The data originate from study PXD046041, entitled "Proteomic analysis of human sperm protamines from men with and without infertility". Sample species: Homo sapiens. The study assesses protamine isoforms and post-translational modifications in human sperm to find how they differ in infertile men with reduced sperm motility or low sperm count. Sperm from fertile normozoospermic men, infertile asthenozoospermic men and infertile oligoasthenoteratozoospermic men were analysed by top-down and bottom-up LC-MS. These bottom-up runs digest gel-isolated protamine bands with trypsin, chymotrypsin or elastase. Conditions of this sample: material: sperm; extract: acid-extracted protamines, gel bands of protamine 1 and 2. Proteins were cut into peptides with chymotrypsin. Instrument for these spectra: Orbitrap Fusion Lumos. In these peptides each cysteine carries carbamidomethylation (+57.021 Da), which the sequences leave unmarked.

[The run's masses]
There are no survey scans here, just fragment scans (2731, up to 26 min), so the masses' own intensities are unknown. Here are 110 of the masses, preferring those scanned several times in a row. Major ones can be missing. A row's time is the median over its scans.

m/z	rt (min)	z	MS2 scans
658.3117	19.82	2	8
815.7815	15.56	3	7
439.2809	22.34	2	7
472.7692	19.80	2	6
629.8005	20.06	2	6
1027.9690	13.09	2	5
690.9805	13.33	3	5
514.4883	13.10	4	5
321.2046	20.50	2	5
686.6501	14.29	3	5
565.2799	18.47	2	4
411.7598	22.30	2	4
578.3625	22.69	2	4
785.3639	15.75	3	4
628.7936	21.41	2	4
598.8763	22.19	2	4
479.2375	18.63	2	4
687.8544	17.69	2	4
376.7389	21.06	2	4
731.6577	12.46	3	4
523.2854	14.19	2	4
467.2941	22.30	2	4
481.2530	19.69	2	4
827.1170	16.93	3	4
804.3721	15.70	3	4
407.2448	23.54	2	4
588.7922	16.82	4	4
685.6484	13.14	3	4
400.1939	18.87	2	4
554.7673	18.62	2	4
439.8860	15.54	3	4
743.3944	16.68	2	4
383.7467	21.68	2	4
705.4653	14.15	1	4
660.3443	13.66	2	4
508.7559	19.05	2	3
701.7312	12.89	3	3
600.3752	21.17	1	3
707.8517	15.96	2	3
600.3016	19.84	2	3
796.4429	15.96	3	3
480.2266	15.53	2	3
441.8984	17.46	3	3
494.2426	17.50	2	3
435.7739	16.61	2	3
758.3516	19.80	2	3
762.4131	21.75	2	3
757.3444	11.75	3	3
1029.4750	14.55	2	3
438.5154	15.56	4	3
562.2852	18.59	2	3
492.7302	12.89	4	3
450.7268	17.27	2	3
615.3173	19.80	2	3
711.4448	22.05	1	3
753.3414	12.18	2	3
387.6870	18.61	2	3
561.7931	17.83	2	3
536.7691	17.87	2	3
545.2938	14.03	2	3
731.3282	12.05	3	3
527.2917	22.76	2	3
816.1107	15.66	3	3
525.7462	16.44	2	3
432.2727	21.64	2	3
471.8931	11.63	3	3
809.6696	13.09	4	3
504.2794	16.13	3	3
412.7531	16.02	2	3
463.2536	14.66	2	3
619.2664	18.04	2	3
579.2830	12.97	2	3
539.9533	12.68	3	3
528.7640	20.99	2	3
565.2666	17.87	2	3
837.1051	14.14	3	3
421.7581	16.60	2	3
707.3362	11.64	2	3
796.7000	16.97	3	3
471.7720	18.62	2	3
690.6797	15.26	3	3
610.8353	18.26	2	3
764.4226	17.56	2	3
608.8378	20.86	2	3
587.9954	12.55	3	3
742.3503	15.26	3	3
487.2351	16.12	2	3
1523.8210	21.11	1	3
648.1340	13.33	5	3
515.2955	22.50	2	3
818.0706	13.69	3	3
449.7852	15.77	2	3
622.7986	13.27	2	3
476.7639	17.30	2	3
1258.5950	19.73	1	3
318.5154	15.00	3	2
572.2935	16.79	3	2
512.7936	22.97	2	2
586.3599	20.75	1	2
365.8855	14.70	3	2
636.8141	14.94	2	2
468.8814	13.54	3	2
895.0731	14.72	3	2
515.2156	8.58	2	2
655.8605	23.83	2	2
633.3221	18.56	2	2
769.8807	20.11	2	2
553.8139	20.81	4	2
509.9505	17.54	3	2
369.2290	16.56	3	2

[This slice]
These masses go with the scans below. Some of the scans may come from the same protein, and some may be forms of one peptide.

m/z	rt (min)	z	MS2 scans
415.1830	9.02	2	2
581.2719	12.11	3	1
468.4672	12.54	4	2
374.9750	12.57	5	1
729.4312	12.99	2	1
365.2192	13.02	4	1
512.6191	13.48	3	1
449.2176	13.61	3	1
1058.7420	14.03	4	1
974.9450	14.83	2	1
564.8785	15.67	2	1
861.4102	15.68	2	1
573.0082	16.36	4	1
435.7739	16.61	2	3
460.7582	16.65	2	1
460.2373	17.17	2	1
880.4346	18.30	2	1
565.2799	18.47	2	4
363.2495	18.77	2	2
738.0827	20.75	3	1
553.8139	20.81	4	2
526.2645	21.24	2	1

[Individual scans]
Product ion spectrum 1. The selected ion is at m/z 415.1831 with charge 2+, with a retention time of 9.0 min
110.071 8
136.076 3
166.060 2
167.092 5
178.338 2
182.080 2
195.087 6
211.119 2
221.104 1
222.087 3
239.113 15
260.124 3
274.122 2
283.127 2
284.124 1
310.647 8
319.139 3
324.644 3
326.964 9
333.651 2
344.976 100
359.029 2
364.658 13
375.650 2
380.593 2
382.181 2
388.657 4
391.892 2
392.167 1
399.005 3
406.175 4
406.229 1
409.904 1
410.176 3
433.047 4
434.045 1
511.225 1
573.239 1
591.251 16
Annotated peaks:
m/z 110.071: H immonium
m/z 136.076: Y immonium
m/z 182.080: y(1)
m/z 211.119: a(2)
m/z 221.104: b(2)-H2O
m/z 239.113: b(2)
m/z 319.139: y(2)
m/z 324.644: b(6)^2+
m/z 364.658: y(6)^2+
m/z 406.175: y(3)
m/z 410.176: int. HGQS
m/z 511.225: b(5)
m/z 573.239: y(5)-H2O
m/z 591.251: y(5)
Sequence: THGQSHY
Confidence: almost certain

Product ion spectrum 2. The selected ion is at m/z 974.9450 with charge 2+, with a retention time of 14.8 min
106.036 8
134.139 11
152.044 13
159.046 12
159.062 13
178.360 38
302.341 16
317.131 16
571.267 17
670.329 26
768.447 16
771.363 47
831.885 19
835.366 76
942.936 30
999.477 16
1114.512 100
Annotated peaks:
m/z 670.329: b(7)
m/z 771.363: y(8)-CH4SO
m/z 835.366: y(8)
m/z 999.477: b(10)
m/z 1114.512: b(11)
Sequence: RGNVAGDSKNDPPM[+15.9949]EAAGF
Confidence: about even

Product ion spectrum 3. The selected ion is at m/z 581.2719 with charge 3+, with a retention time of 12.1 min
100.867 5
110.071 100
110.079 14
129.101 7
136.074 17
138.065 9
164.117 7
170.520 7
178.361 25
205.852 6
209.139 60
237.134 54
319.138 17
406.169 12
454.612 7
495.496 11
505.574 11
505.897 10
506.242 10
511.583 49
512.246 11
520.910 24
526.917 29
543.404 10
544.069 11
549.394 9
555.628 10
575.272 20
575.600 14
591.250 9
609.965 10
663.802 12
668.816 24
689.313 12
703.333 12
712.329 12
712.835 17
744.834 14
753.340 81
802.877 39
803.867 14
Against scan 1, this peptide measures about 912.44 Da heavier. Shared peaks include scan 1's y(2), y(3) and y(5).
Annotated peaks:
m/z 110.071: H immonium
m/z 136.074: Y immonium
m/z 209.139: a(2)
m/z 237.134: b(2)
m/z 319.138: y(2)
m/z 406.169: y(3)
m/z 575.272: p-H2O^3+
m/z 575.600: p-NH3^3+
m/z 591.250: y(5)
m/z 668.816: b(11)^2+
m/z 703.333: b(12)-H2O^2+
m/z 712.329: b(12)^2+
m/z 712.835: b(12)^2+ iso1
m/z 744.834: y(12)-NH3^2+
m/z 753.340: y(12)^2+
m/z 802.877: y(13)^2+
Sequence: HVEVYERTHGQSHY
Confidence: highly likely

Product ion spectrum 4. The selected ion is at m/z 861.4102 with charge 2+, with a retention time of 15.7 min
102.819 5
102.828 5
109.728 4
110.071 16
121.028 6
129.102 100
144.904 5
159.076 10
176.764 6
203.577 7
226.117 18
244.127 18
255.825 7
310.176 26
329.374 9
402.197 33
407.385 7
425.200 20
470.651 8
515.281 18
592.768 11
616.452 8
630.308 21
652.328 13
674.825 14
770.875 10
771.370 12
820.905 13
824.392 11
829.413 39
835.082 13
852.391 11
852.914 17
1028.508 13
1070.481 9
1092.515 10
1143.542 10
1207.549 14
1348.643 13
Annotated peaks:
m/z 110.071: H immonium
m/z 159.076: b(2)
m/z 244.127: int. KD
m/z 310.176: y(2)
m/z 402.197: b(4)
m/z 425.200: y(3)
m/z 515.281: b(5)
m/z 592.768: b(11)^2+
m/z 630.308: b(6)
m/z 652.328: y(5)
m/z 770.875: b(14)^2+
m/z 771.370: b(14)^2+ iso1
m/z 824.392: b(8)
m/z 829.413: p-CH4SO^2+
m/z 1028.508: y(9)-CH4SO
m/z 1070.481: b(10)
m/z 1092.515: y(9)
m/z 1143.542: y(10)-CH4SO
m/z 1207.549: y(10)
m/z 1348.643: b(13)-CH4SO
Sequence: SAKDIDGHM[+15.9949]VNLDKY
Confidence: almost certain

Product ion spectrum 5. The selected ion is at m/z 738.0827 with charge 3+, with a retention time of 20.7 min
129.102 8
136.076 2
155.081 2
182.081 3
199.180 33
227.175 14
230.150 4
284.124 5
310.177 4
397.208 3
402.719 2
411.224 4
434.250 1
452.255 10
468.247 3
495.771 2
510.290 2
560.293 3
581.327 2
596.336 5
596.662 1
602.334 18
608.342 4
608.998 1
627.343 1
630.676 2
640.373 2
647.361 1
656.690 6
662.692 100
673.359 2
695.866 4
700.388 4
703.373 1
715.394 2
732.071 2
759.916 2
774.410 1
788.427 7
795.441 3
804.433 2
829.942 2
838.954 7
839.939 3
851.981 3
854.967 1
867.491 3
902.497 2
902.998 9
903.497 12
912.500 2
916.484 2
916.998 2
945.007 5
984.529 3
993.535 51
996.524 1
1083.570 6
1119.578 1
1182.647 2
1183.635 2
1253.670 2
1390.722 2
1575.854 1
Annotated peaks:
m/z 136.076: Y immonium
m/z 182.081: y(1)
m/z 199.180: a(2)
m/z 227.175: b(2)
m/z 284.124: int. PGE
m/z 310.177: y(2)
m/z 397.208: int. LPGE
m/z 411.224: y(3)
m/z 434.250: y(8)^2+
m/z 468.247: int. PGELA
m/z 510.290: b(5)
m/z 581.327: y(5)
m/z 596.336: int. PGELAK
m/z 627.343: y(12)^2+
m/z 662.692: y(19)^3+
m/z 695.866: y(13)^2+
m/z 700.388: y(20)^3+
m/z 732.071: p-H2O^3+
m/z 759.916: y(14)^2+
m/z 795.441: y(15)^2+
m/z 851.981: b(17)^2+
m/z 867.491: y(8)
m/z 916.484: y(17)^2+
m/z 945.007: y(18)^2+
m/z 984.529: y(19)-H2O^2+
m/z 993.535: y(19)^2+
m/z 996.524: y(9)
m/z 1083.570: y(10)
m/z 1182.647: y(11)
m/z 1253.670: y(12)
m/z 1390.722: y(13)
Sequence: LLPGELAKHAVSEGTKAVTKY
Confidence: almost certain

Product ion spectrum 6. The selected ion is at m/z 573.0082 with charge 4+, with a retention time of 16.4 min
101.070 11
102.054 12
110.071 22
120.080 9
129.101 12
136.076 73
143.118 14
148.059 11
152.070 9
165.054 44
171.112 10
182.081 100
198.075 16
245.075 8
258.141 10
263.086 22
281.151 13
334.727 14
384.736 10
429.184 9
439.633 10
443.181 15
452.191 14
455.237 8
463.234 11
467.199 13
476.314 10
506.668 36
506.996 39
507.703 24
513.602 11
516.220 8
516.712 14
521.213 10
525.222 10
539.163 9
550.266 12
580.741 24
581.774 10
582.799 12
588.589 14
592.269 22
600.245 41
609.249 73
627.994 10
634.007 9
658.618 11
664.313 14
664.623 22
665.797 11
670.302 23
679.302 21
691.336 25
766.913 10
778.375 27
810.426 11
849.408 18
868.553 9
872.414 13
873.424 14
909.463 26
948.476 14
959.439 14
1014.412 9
Annotated peaks:
m/z 101.070: Q immonium
m/z 102.054: a(1)
m/z 110.071: H immonium
m/z 136.076: Y immonium
m/z 143.118: int. GL-CO
m/z 171.112: int. GL
m/z 182.081: y(1)
m/z 281.151: y(2)
m/z 443.181: b(8)-H2O^2+
m/z 452.191: b(4)
m/z 463.234: int. PEHV
m/z 507.703: b(9)-H2O^2+
m/z 516.712: b(9)^2+
m/z 580.741: b(10)^2+
m/z 600.245: b(11)-H2O^2+
m/z 609.249: b(11)^2+
m/z 665.797: b(12)^2+
m/z 670.302: b(18)^3+
m/z 872.414: y(7)
m/z 873.424: y(7) iso1
m/z 959.439: y(8)
m/z 1014.412: b(9)-H2O
Sequence: EQGHHGQEEQGLSPEHVEVY
Confidence: highly likely

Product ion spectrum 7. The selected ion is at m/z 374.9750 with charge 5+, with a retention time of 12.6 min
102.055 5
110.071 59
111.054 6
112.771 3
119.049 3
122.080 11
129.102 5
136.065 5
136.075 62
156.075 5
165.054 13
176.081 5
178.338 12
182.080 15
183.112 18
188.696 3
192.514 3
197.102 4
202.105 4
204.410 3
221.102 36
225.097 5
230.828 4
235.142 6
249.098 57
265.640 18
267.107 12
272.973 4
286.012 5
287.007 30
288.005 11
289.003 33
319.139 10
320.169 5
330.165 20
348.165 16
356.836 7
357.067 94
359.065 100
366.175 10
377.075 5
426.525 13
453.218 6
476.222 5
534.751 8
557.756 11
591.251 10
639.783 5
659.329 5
Against scan 3, the neutral mass is about 129.04 Da heavier. Shared peaks include scan 3's y(2) and y(5). Moved by the same mass: scan 3's b(2) to 366.175 (b(3) here).
Annotated peaks:
m/z 102.055: a(1)
m/z 110.071: H immonium
m/z 136.075: Y immonium
m/z 182.080: y(1)
m/z 249.098: b(2)-H2O
m/z 267.107: b(2)
m/z 319.139: y(2)
m/z 348.165: b(8)^3+
m/z 366.175: b(3)
m/z 426.525: y(10)^3+
m/z 557.756: y(9)^2+
m/z 591.251: y(5)
Sequence: EHVEVYERTHGQSHY
Confidence: almost certain

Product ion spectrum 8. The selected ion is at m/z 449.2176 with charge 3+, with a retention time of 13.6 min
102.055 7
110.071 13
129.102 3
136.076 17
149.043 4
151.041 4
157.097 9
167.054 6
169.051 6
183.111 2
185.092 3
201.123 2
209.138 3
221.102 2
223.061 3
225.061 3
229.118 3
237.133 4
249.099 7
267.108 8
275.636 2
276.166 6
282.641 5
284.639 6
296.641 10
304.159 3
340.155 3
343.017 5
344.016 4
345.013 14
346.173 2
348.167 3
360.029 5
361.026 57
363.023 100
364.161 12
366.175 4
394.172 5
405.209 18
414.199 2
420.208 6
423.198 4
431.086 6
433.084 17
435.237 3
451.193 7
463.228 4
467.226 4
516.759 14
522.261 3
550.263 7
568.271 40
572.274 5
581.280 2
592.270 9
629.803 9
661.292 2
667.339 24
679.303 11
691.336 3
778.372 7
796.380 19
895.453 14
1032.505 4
Annotated peaks:
m/z 102.055: y(1)-H2O
m/z 110.071: H immonium
m/z 136.076: Y immonium
m/z 157.097: a(2)
m/z 185.092: b(2)
m/z 201.123: int. VE-CO
m/z 209.138: int. HV-CO
m/z 229.118: int. VE
m/z 237.133: int. HV
m/z 249.099: int. EH-H2O
m/z 267.108: int. EH
m/z 275.636: b(5)^2+
m/z 276.166: y(2)
m/z 284.639: y(4)^2+
m/z 340.155: b(6)^2+
m/z 348.167: int. EHV-H2O
m/z 364.161: int. PEH
m/z 366.175: int. EHV
m/z 405.209: y(3)
m/z 420.208: y(10)^3+
m/z 423.198: a(4)
m/z 451.193: b(4)
m/z 463.228: int. PEHV
m/z 516.759: y(8)^2+
m/z 550.263: b(5)
m/z 568.271: y(4)
m/z 572.274: y(9)-H2O^2+
m/z 581.280: y(9)^2+
m/z 592.270: int. PEHVE
m/z 629.803: y(10)^2+
m/z 661.292: b(6)-H2O
m/z 667.339: y(5)
m/z 679.303: b(6)
m/z 691.336: int. PEHVEV
m/z 778.372: b(7)
m/z 796.380: y(6)
m/z 895.453: y(7)
m/z 1032.505: y(8)
Sequence: SPEHVEVYERT
Confidence: almost certain

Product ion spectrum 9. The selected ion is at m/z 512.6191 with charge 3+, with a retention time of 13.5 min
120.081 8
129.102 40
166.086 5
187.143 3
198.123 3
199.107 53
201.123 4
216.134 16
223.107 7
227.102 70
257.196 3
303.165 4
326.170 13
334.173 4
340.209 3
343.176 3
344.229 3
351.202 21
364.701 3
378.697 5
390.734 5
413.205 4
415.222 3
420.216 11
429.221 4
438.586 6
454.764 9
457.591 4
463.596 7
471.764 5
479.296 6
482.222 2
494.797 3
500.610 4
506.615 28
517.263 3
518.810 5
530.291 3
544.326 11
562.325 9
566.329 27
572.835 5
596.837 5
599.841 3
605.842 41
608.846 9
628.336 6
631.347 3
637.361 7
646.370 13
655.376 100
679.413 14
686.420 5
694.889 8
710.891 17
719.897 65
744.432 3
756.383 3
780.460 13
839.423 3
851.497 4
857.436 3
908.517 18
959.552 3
Annotated peaks:
m/z 120.081: F immonium
m/z 166.086: y(1)
m/z 198.123: int. SK-H2O
m/z 199.107: a(2)
m/z 201.123: int. IS
m/z 216.134: int. SK
m/z 223.107: y(2)
m/z 227.102: b(2)
m/z 257.196: int. KK
m/z 303.165: int. SSK
m/z 326.170: b(3)
m/z 334.173: y(3)-NH3
m/z 340.209: y(6)^2+
m/z 343.176: b(7)^2+
m/z 344.229: int. SKK
m/z 351.202: y(3)
m/z 378.697: b(8)^2+
m/z 390.734: y(7)^2+
m/z 413.205: b(4)
m/z 420.216: b(9)-H2O^2+
m/z 429.221: b(9)^2+
m/z 454.764: y(9)^2+
m/z 479.296: y(4)
m/z 482.222: b(5)-H2O
m/z 506.615: p-H2O^3+
m/z 518.810: y(10)^2+
m/z 562.325: y(11)^2+
m/z 566.329: y(5)
m/z 596.837: y(12)-H2O^2+
m/z 605.842: y(12)^2+
m/z 646.370: y(13)-H2O^2+
m/z 655.376: y(13)^2+
m/z 679.413: y(6)
m/z 710.891: y(14)-H2O^2+
m/z 719.897: y(14)^2+
m/z 756.383: b(8)
m/z 780.460: y(7)
m/z 839.423: b(9)-H2O
m/z 851.497: y(8)
m/z 857.436: b(9)
m/z 908.517: y(9)
Sequence: PEVSSKGATISKKGF
Confidence: almost certain

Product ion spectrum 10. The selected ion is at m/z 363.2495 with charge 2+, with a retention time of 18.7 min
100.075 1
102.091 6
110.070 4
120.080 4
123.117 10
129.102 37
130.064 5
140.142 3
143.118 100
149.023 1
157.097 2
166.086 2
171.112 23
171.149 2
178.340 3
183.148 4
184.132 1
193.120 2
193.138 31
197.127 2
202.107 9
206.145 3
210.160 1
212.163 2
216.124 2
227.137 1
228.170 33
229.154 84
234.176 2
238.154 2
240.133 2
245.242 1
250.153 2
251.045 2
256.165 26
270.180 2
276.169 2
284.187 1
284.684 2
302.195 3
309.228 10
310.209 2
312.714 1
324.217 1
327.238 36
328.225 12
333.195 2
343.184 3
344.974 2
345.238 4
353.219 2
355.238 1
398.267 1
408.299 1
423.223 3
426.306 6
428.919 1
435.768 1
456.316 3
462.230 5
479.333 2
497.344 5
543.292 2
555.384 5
Annotated peaks:
m/z 143.118: a(2)
m/z 171.112: b(2)
m/z 197.127: int. VP
m/z 228.170: int. VK
m/z 229.154: y(2)
m/z 270.180: b(3)
m/z 310.209: y(3)-H2O
m/z 327.238: int. VVK
m/z 328.225: y(3)
m/z 426.306: int. VVKV
m/z 456.316: y(4)
m/z 479.333: b(5)-H2O
m/z 497.344: b(5)
m/z 555.384: y(5)
Sequence: AVVKVPL
Confidence: highly likely

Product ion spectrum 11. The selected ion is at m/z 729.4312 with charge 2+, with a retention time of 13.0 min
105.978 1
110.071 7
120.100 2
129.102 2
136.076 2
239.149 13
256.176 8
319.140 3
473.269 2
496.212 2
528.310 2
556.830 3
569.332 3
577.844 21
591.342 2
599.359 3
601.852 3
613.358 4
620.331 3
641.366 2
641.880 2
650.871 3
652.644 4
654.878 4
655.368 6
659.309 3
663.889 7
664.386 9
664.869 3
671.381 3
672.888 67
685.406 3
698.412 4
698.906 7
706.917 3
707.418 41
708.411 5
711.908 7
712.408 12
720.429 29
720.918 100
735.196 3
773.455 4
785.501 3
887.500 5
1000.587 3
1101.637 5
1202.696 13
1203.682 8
Annotated peaks:
m/z 239.149: b(2)-NH3
m/z 256.176: b(2)
m/z 569.332: b(10)-NH3^2+
m/z 577.844: b(10)^2+
m/z 601.852: y(11)^2+
m/z 613.358: b(11)^2+
m/z 654.878: b(12)-H2O^2+
m/z 655.368: b(12)-NH3^2+
m/z 663.889: b(12)^2+
m/z 664.386: b(12)^2+ iso1
m/z 671.381: y(12)-NH3^2+
m/z 685.406: b(6)
m/z 720.429: p-H2O^2+
m/z 720.918: p-NH3^2+
m/z 773.455: y(7)
m/z 887.500: y(8)
m/z 1000.587: y(9)
m/z 1101.637: y(10)
m/z 1202.696: y(11)
Sequence: VRTTINKNARATL
Confidence: almost certain

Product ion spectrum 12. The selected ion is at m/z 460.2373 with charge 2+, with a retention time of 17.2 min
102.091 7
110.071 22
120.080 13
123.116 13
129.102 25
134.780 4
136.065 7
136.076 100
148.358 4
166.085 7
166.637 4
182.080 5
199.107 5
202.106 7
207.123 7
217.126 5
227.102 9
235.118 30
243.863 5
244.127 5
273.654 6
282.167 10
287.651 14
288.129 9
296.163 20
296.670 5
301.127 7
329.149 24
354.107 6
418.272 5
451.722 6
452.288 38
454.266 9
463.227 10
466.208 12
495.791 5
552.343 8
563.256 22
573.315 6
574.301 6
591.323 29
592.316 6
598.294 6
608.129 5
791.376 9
Annotated peaks:
m/z 110.071: H immonium
m/z 120.080: F immonium
m/z 136.076: Y immonium
m/z 166.085: y(1)
m/z 207.123: int. PH-CO
m/z 227.102: b(2)-NH3
m/z 235.118: int. PH
m/z 244.127: b(2)
m/z 287.651: b(5)-NH3^2+
m/z 296.163: b(5)^2+
m/z 301.127: int. HY
m/z 329.149: y(2)
m/z 451.722: p-NH3^2+
m/z 454.266: b(4)
m/z 463.227: int. DLPH
m/z 466.208: y(3)
m/z 563.256: y(4)
m/z 573.315: b(5)-H2O
m/z 574.301: b(5)-NH3
m/z 591.323: b(5)
m/z 791.376: y(6)
Sequence: KDLPHYF
Confidence: almost certain

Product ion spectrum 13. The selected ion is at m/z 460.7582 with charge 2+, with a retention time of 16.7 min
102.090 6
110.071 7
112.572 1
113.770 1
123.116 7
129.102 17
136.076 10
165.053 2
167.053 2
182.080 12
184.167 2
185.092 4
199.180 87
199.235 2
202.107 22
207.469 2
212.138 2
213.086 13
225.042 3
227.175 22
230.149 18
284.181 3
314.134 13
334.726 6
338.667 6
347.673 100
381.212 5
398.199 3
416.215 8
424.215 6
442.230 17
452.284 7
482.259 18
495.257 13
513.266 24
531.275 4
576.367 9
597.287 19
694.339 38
Annotated peaks:
m/z 136.076: Y immonium
m/z 182.080: y(1)
m/z 185.092: int. PD-CO
m/z 199.180: a(2)
m/z 212.138: int. TK-H2O
m/z 213.086: int. PD
m/z 227.175: b(2)
m/z 230.149: int. TK
m/z 314.134: int. PDT
m/z 338.667: y(6)-H2O^2+
m/z 347.673: y(6)^2+
m/z 381.212: y(3)
m/z 416.215: int. DTKA
m/z 442.230: int. PDTK
m/z 482.259: y(4)
m/z 513.266: int. PDTKA
m/z 597.287: y(5)
m/z 694.339: y(6)
Sequence: LLPDTKAY
Confidence: highly likely

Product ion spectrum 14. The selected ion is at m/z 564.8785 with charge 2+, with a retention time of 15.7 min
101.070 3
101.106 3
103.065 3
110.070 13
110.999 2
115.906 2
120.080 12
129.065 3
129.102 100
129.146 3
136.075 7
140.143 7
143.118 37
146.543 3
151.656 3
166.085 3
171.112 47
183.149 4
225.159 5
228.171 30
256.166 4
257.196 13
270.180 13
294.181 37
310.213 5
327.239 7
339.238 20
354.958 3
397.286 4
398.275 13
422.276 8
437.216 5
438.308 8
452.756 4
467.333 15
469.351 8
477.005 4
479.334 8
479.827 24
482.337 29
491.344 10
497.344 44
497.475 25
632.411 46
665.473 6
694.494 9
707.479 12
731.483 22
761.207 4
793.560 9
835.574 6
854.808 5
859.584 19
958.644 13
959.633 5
Compared with scan 10, this peptide measures about 403.26 Da heavier. Shared peaks include scan 10's b(2), b(3) and b(5). Shifted by that mass: that scan's y(2) to 632.411 (y(5) here), y(3) to 731.483 (y(6) here), y(5) to 958.644 (y(8) here).
Annotated peaks:
m/z 101.106: K immonium
m/z 120.080: F immonium
m/z 143.118: a(2)
m/z 166.085: y(1)
m/z 171.112: b(2)
m/z 228.171: int. VK
m/z 257.196: int. KK
m/z 270.180: b(3)
m/z 294.181: y(2)
m/z 310.213: int. VPL
m/z 327.239: int. VVK
m/z 339.238: int. PLK
m/z 398.275: b(4)
m/z 422.276: y(3)
m/z 438.308: int. KVPL
m/z 467.333: int. PLKK
m/z 469.351: a(5)
m/z 479.334: b(5)-H2O
m/z 479.827: y(8)^2+
m/z 482.337: b(9)^2+
m/z 497.344: b(5)
m/z 632.411: y(5)
m/z 707.479: b(7)
m/z 731.483: y(6)
m/z 835.574: b(8)
m/z 958.644: y(8)
Sequence: AVVKVPLKKF
Confidence: almost certain

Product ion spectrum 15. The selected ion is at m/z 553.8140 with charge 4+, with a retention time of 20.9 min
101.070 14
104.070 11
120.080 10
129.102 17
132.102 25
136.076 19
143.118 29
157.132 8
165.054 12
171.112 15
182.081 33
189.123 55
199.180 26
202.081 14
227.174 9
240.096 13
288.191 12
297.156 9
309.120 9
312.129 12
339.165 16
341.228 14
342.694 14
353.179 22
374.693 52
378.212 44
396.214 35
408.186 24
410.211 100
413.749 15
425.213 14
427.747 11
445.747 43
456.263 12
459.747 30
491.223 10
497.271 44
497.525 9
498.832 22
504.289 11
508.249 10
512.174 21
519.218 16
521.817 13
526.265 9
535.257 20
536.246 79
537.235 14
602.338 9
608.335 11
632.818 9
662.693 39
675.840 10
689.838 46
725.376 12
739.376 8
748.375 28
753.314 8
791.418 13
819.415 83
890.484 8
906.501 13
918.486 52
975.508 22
Annotated peaks:
m/z 136.076: Y immonium
m/z 157.132: a(2)
m/z 341.228: b(3)
m/z 374.693: b(6)^2+
m/z 410.211: b(7)^2+
m/z 459.747: b(8)^2+
m/z 504.289: b(4)
m/z 748.375: b(6)
m/z 791.418: a(7)
m/z 819.415: b(7)
m/z 890.484: a(8)
m/z 918.486: b(8)
m/z 975.508: b(9)
Sequence: ALRYPM[+15.9949]AVGLNKGHKVTKNV
Confidence: more likely than not
Other candidates: ALRYP[+15.9949]MAVGLNKGHKVTKNV (less likely)

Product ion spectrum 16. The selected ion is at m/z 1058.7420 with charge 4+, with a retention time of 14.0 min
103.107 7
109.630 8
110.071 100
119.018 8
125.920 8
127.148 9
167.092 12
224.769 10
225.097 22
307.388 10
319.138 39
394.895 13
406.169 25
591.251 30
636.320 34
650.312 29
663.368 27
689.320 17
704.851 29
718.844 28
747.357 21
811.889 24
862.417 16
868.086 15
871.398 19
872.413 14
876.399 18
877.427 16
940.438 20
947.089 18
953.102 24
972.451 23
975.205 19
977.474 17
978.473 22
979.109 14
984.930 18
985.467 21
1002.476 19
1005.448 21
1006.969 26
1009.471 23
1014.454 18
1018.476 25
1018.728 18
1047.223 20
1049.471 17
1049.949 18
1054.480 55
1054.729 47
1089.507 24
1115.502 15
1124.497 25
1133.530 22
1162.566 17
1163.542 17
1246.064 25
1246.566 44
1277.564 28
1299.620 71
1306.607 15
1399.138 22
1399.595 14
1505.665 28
Compared with scan 3, this peptide measures about 2490.15 Da heavier. Recurring here: that scan's y(2), y(3) and y(5).
Annotated peaks:
m/z 110.071: H immonium
m/z 225.097: int. SH
m/z 319.138: y(2)
m/z 406.169: y(3)
m/z 591.251: y(5)
m/z 650.312: b(11)^2+
m/z 663.368: b(5)
m/z 718.844: b(12)^2+
m/z 747.357: b(13)^2+
m/z 871.398: y(14)^2+
m/z 940.438: b(16)^2+
m/z 977.474: b(8)
m/z 985.467: y(8)
m/z 1054.480: p-NH3^4+
m/z 1054.729: p-NH3^4+ iso1
m/z 1089.507: b(19)^2+
m/z 1124.497: b(20)-NH3^2+
m/z 1162.566: b(10)
m/z 1246.064: b(22)^2+
m/z 1246.566: b(22)^2+ iso1
m/z 1277.564: y(10)
m/z 1299.620: b(11)
m/z 1505.665: y(12)
Sequence: RQQLHGQEQGHHGQEEQGLSPEHVEVYERTHGQSHY
Confidence: highly likely

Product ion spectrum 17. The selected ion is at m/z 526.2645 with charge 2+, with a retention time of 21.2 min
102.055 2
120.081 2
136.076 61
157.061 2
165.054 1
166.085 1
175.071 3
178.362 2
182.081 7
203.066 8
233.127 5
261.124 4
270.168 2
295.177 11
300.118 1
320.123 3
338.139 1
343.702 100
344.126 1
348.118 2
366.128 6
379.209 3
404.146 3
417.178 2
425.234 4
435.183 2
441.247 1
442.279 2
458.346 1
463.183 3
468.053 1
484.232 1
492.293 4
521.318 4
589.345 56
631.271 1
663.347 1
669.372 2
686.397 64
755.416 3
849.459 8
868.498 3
Annotated peaks:
m/z 120.081: F immonium
m/z 136.076: Y immonium
m/z 166.085: y(1)
m/z 175.071: a(2)
m/z 203.066: b(2)
m/z 233.127: int. YP-CO
m/z 261.124: int. YP
m/z 295.177: y(5)^2+
m/z 343.702: y(6)^2+
m/z 348.118: b(3)-H2O
m/z 366.128: b(3)
m/z 379.209: y(3)
m/z 425.234: y(7)^2+
m/z 435.183: a(4)
m/z 463.183: b(4)
m/z 492.293: y(4)
m/z 521.318: int. PPLGR
m/z 589.345: y(5)
m/z 669.372: y(6)-NH3
m/z 686.397: y(6)
m/z 849.459: y(7)
Sequence: SDYPPLGRF
Confidence: almost certain

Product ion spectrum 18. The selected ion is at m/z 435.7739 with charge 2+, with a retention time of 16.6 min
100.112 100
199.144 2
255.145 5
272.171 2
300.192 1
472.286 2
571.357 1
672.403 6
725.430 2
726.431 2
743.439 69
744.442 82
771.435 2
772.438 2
Annotated peaks:
m/z 199.144: b(2)
m/z 300.192: b(3)
m/z 472.286: y(4)
m/z 571.357: y(5)
m/z 672.403: y(6)
Sequence: VVTVRVPT
Confidence: more likely than not

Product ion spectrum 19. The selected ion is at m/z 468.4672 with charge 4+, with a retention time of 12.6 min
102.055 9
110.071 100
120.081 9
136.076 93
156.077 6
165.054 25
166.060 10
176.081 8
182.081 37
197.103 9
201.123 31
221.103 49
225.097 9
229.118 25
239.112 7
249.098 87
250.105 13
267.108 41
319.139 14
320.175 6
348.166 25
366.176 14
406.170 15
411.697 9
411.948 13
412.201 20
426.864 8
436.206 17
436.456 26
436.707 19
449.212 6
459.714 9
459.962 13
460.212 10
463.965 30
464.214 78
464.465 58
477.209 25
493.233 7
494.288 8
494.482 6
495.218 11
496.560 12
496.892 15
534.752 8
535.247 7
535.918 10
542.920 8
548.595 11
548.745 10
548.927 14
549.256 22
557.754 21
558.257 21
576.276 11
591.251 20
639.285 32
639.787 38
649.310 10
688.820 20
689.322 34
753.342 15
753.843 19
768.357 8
Same neutral mass as scan 7, in a different charge state and at about the same time. The peaks in common include that scan's b(2), b(3), b(8)^3+, y(1), y(2), y(5) and y(9)^2+.
Annotated peaks:
m/z 102.055: a(1)
m/z 110.071: H immonium
m/z 136.076: Y immonium
m/z 182.081: y(1)
m/z 197.103: int. SH-CO
m/z 201.123: int. VE-CO
m/z 225.097: int. SH
m/z 229.118: int. VE
m/z 239.112: a(2)
m/z 249.098: b(2)-H2O
m/z 267.108: b(2)
m/z 319.139: y(2)
m/z 348.166: b(8)^3+
m/z 366.176: b(3)
m/z 406.170: y(3)
m/z 436.206: y(14)^4+
m/z 436.456: y(14)^4+ iso1
m/z 436.707: y(14)^4+ iso2
m/z 449.212: int. YER
m/z 463.965: p-H2O^4+
m/z 464.214: p-NH3^4+
m/z 464.465: p-NH3^4+ iso1
m/z 477.209: b(4)-H2O
m/z 493.233: y(8)^2+
m/z 495.218: b(4)
m/z 548.745: y(9)-H2O^2+
m/z 557.754: y(9)^2+
m/z 558.257: y(9)^2+ iso1
m/z 576.276: b(5)-H2O
m/z 591.251: y(5)
m/z 639.285: y(10)^2+
m/z 639.787: y(10)^2+ iso1
m/z 688.820: y(11)^2+
m/z 753.342: y(12)^2+
m/z 753.843: y(12)^2+ iso1
Sequence: EHVEVYERTHGQSHY
Confidence: almost certain

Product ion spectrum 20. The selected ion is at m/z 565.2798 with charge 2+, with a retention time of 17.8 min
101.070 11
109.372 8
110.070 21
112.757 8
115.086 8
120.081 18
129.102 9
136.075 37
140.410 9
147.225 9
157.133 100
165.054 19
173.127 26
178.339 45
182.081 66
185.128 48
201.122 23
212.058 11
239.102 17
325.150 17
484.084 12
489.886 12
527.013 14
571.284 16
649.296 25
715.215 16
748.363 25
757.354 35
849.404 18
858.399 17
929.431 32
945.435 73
Annotated peaks:
m/z 120.081: F immonium
m/z 136.075: Y immonium
m/z 157.133: a(2)
m/z 173.127: int. LS-CO
m/z 182.081: y(1)
m/z 185.128: b(2)
m/z 201.122: int. LS
m/z 239.102: y(2)
m/z 571.284: y(5)
m/z 757.354: y(7)
m/z 858.399: y(8)
m/z 945.435: y(9)
Sequence: ALSTGEKGFGY
Confidence: almost certain

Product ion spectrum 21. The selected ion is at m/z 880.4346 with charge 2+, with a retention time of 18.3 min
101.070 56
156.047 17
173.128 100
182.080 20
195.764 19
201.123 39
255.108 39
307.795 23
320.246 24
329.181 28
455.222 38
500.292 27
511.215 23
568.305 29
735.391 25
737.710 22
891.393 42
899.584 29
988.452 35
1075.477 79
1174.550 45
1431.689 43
Annotated peaks:
m/z 101.070: Q immonium
m/z 173.128: a(2)
m/z 182.080: y(1)
m/z 201.123: b(2)
m/z 329.181: b(3)
m/z 455.222: b(5)-H2O
m/z 511.215: y(5)
m/z 568.305: b(6)-H2O
m/z 891.393: y(9)
m/z 988.452: y(10)
m/z 1075.477: y(11)
m/z 1174.550: y(12)
m/z 1431.689: y(15)
Sequence: SIQGSIVSPHTAATNGGY
Confidence: highly likely

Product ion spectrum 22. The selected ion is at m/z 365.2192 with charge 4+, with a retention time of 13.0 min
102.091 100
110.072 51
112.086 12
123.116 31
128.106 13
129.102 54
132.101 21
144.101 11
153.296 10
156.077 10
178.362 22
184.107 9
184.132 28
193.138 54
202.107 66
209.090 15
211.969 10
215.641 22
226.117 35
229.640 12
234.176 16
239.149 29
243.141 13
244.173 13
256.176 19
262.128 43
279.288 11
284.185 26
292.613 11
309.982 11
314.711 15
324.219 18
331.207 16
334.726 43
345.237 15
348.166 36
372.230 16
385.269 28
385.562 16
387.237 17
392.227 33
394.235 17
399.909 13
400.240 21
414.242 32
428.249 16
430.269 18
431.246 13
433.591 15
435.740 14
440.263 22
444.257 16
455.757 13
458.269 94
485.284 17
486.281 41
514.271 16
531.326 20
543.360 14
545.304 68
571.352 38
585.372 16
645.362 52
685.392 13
Annotated peaks:
m/z 112.086: R-NH3 immonium
m/z 132.101: y(1)
m/z 229.640: b(4)^2+
m/z 239.149: b(2)-NH3
m/z 256.176: b(2)
m/z 385.562: b(10)^3+
m/z 387.237: y(7)^2+
m/z 435.740: y(8)-NH3^2+
m/z 440.263: b(4)-H2O
m/z 444.257: y(8)^2+
m/z 455.757: b(8)-NH3^2+
m/z 458.269: b(4)
m/z 531.326: y(5)
m/z 543.360: a(5)
m/z 571.352: b(5)
m/z 645.362: y(6)
m/z 685.392: b(6)
Sequence: VRTTINKNARATL
Confidence: almost certain

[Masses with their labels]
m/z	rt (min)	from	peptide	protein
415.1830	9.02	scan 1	THGQSHY	PRM2
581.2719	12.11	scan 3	HVEVYERTHGQSHY	PRM2
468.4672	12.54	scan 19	EHVEVYERTHGQSHY	PRM2
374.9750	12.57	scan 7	EHVEVYERTHGQSHY	PRM2
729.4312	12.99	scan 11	VRTTINKNARATL	RPL28
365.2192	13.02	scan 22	VRTTINKNARATL	RPL28
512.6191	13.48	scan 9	PEVSSKGATISKKGF	H2BC1
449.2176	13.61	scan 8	SPEHVEVYERT	PRM2
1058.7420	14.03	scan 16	RQQLHGQEQGHHGQEEQGLSPEHVEVYERTHGQSHY	PRM2
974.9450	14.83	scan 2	RGNVAGDSKNDPPM[+15.9949]EAAGF (uncertain)	EEF1A1 (or a close relative), if the peptide is right
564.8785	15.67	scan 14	AVVKVPLKKF	PGC
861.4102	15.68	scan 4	SAKDIDGHM[+15.9949]VNLDKY	GPX4
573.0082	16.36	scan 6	EQGHHGQEEQGLSPEHVEVY	PRM2
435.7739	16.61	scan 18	VVTVRVPT (uncertain)	-
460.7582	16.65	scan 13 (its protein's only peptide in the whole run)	LLPDTKAY	HSP90B1 (rests on one peptide)
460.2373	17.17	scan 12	KDLPHYF	GPX4
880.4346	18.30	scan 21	SIQGSIVSPHTAATNGGY	CFAP276
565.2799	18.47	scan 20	ALSTGEKGFGY	PPIA
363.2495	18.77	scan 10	AVVKVPL	PGC
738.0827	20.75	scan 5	LLPGELAKHAVSEGTKAVTKY	H2BC1 (or a close relative)
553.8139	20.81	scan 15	ALRYPM[+15.9949]AVGLNKGHKVTKNV (site uncertain)	RPL36
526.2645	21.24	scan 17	SDYPPLGRF	EEF1A1 (or a close relative)

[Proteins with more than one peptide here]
- Scans 1, 3, 6, 7, 8, 16 and 19: 6 peptides of Protamine-2 (PRM2, P04554). These scans cover residues 18-53 of its 102 residues.
- Scans 4 and 12: 2 peptides of Phospholipid hydroperoxide glutathione peroxidase GPX4 (GPX4, P36969). These scans cover residues 45-59 and 191-197 of its 197 residues.
- Scans 5 and 9: 2 peptides of Histone H2B type 1-A (H2BC1, Q96A08). These scans cover residues 2-16 and 103-123 of its 127 residues. 1 of the peptides could also come from a close relative.
- Scans 10 and 14: 2 peptides of Gastricsin (PGC, P20142). These scans cover residues 17-26 of its 388 residues.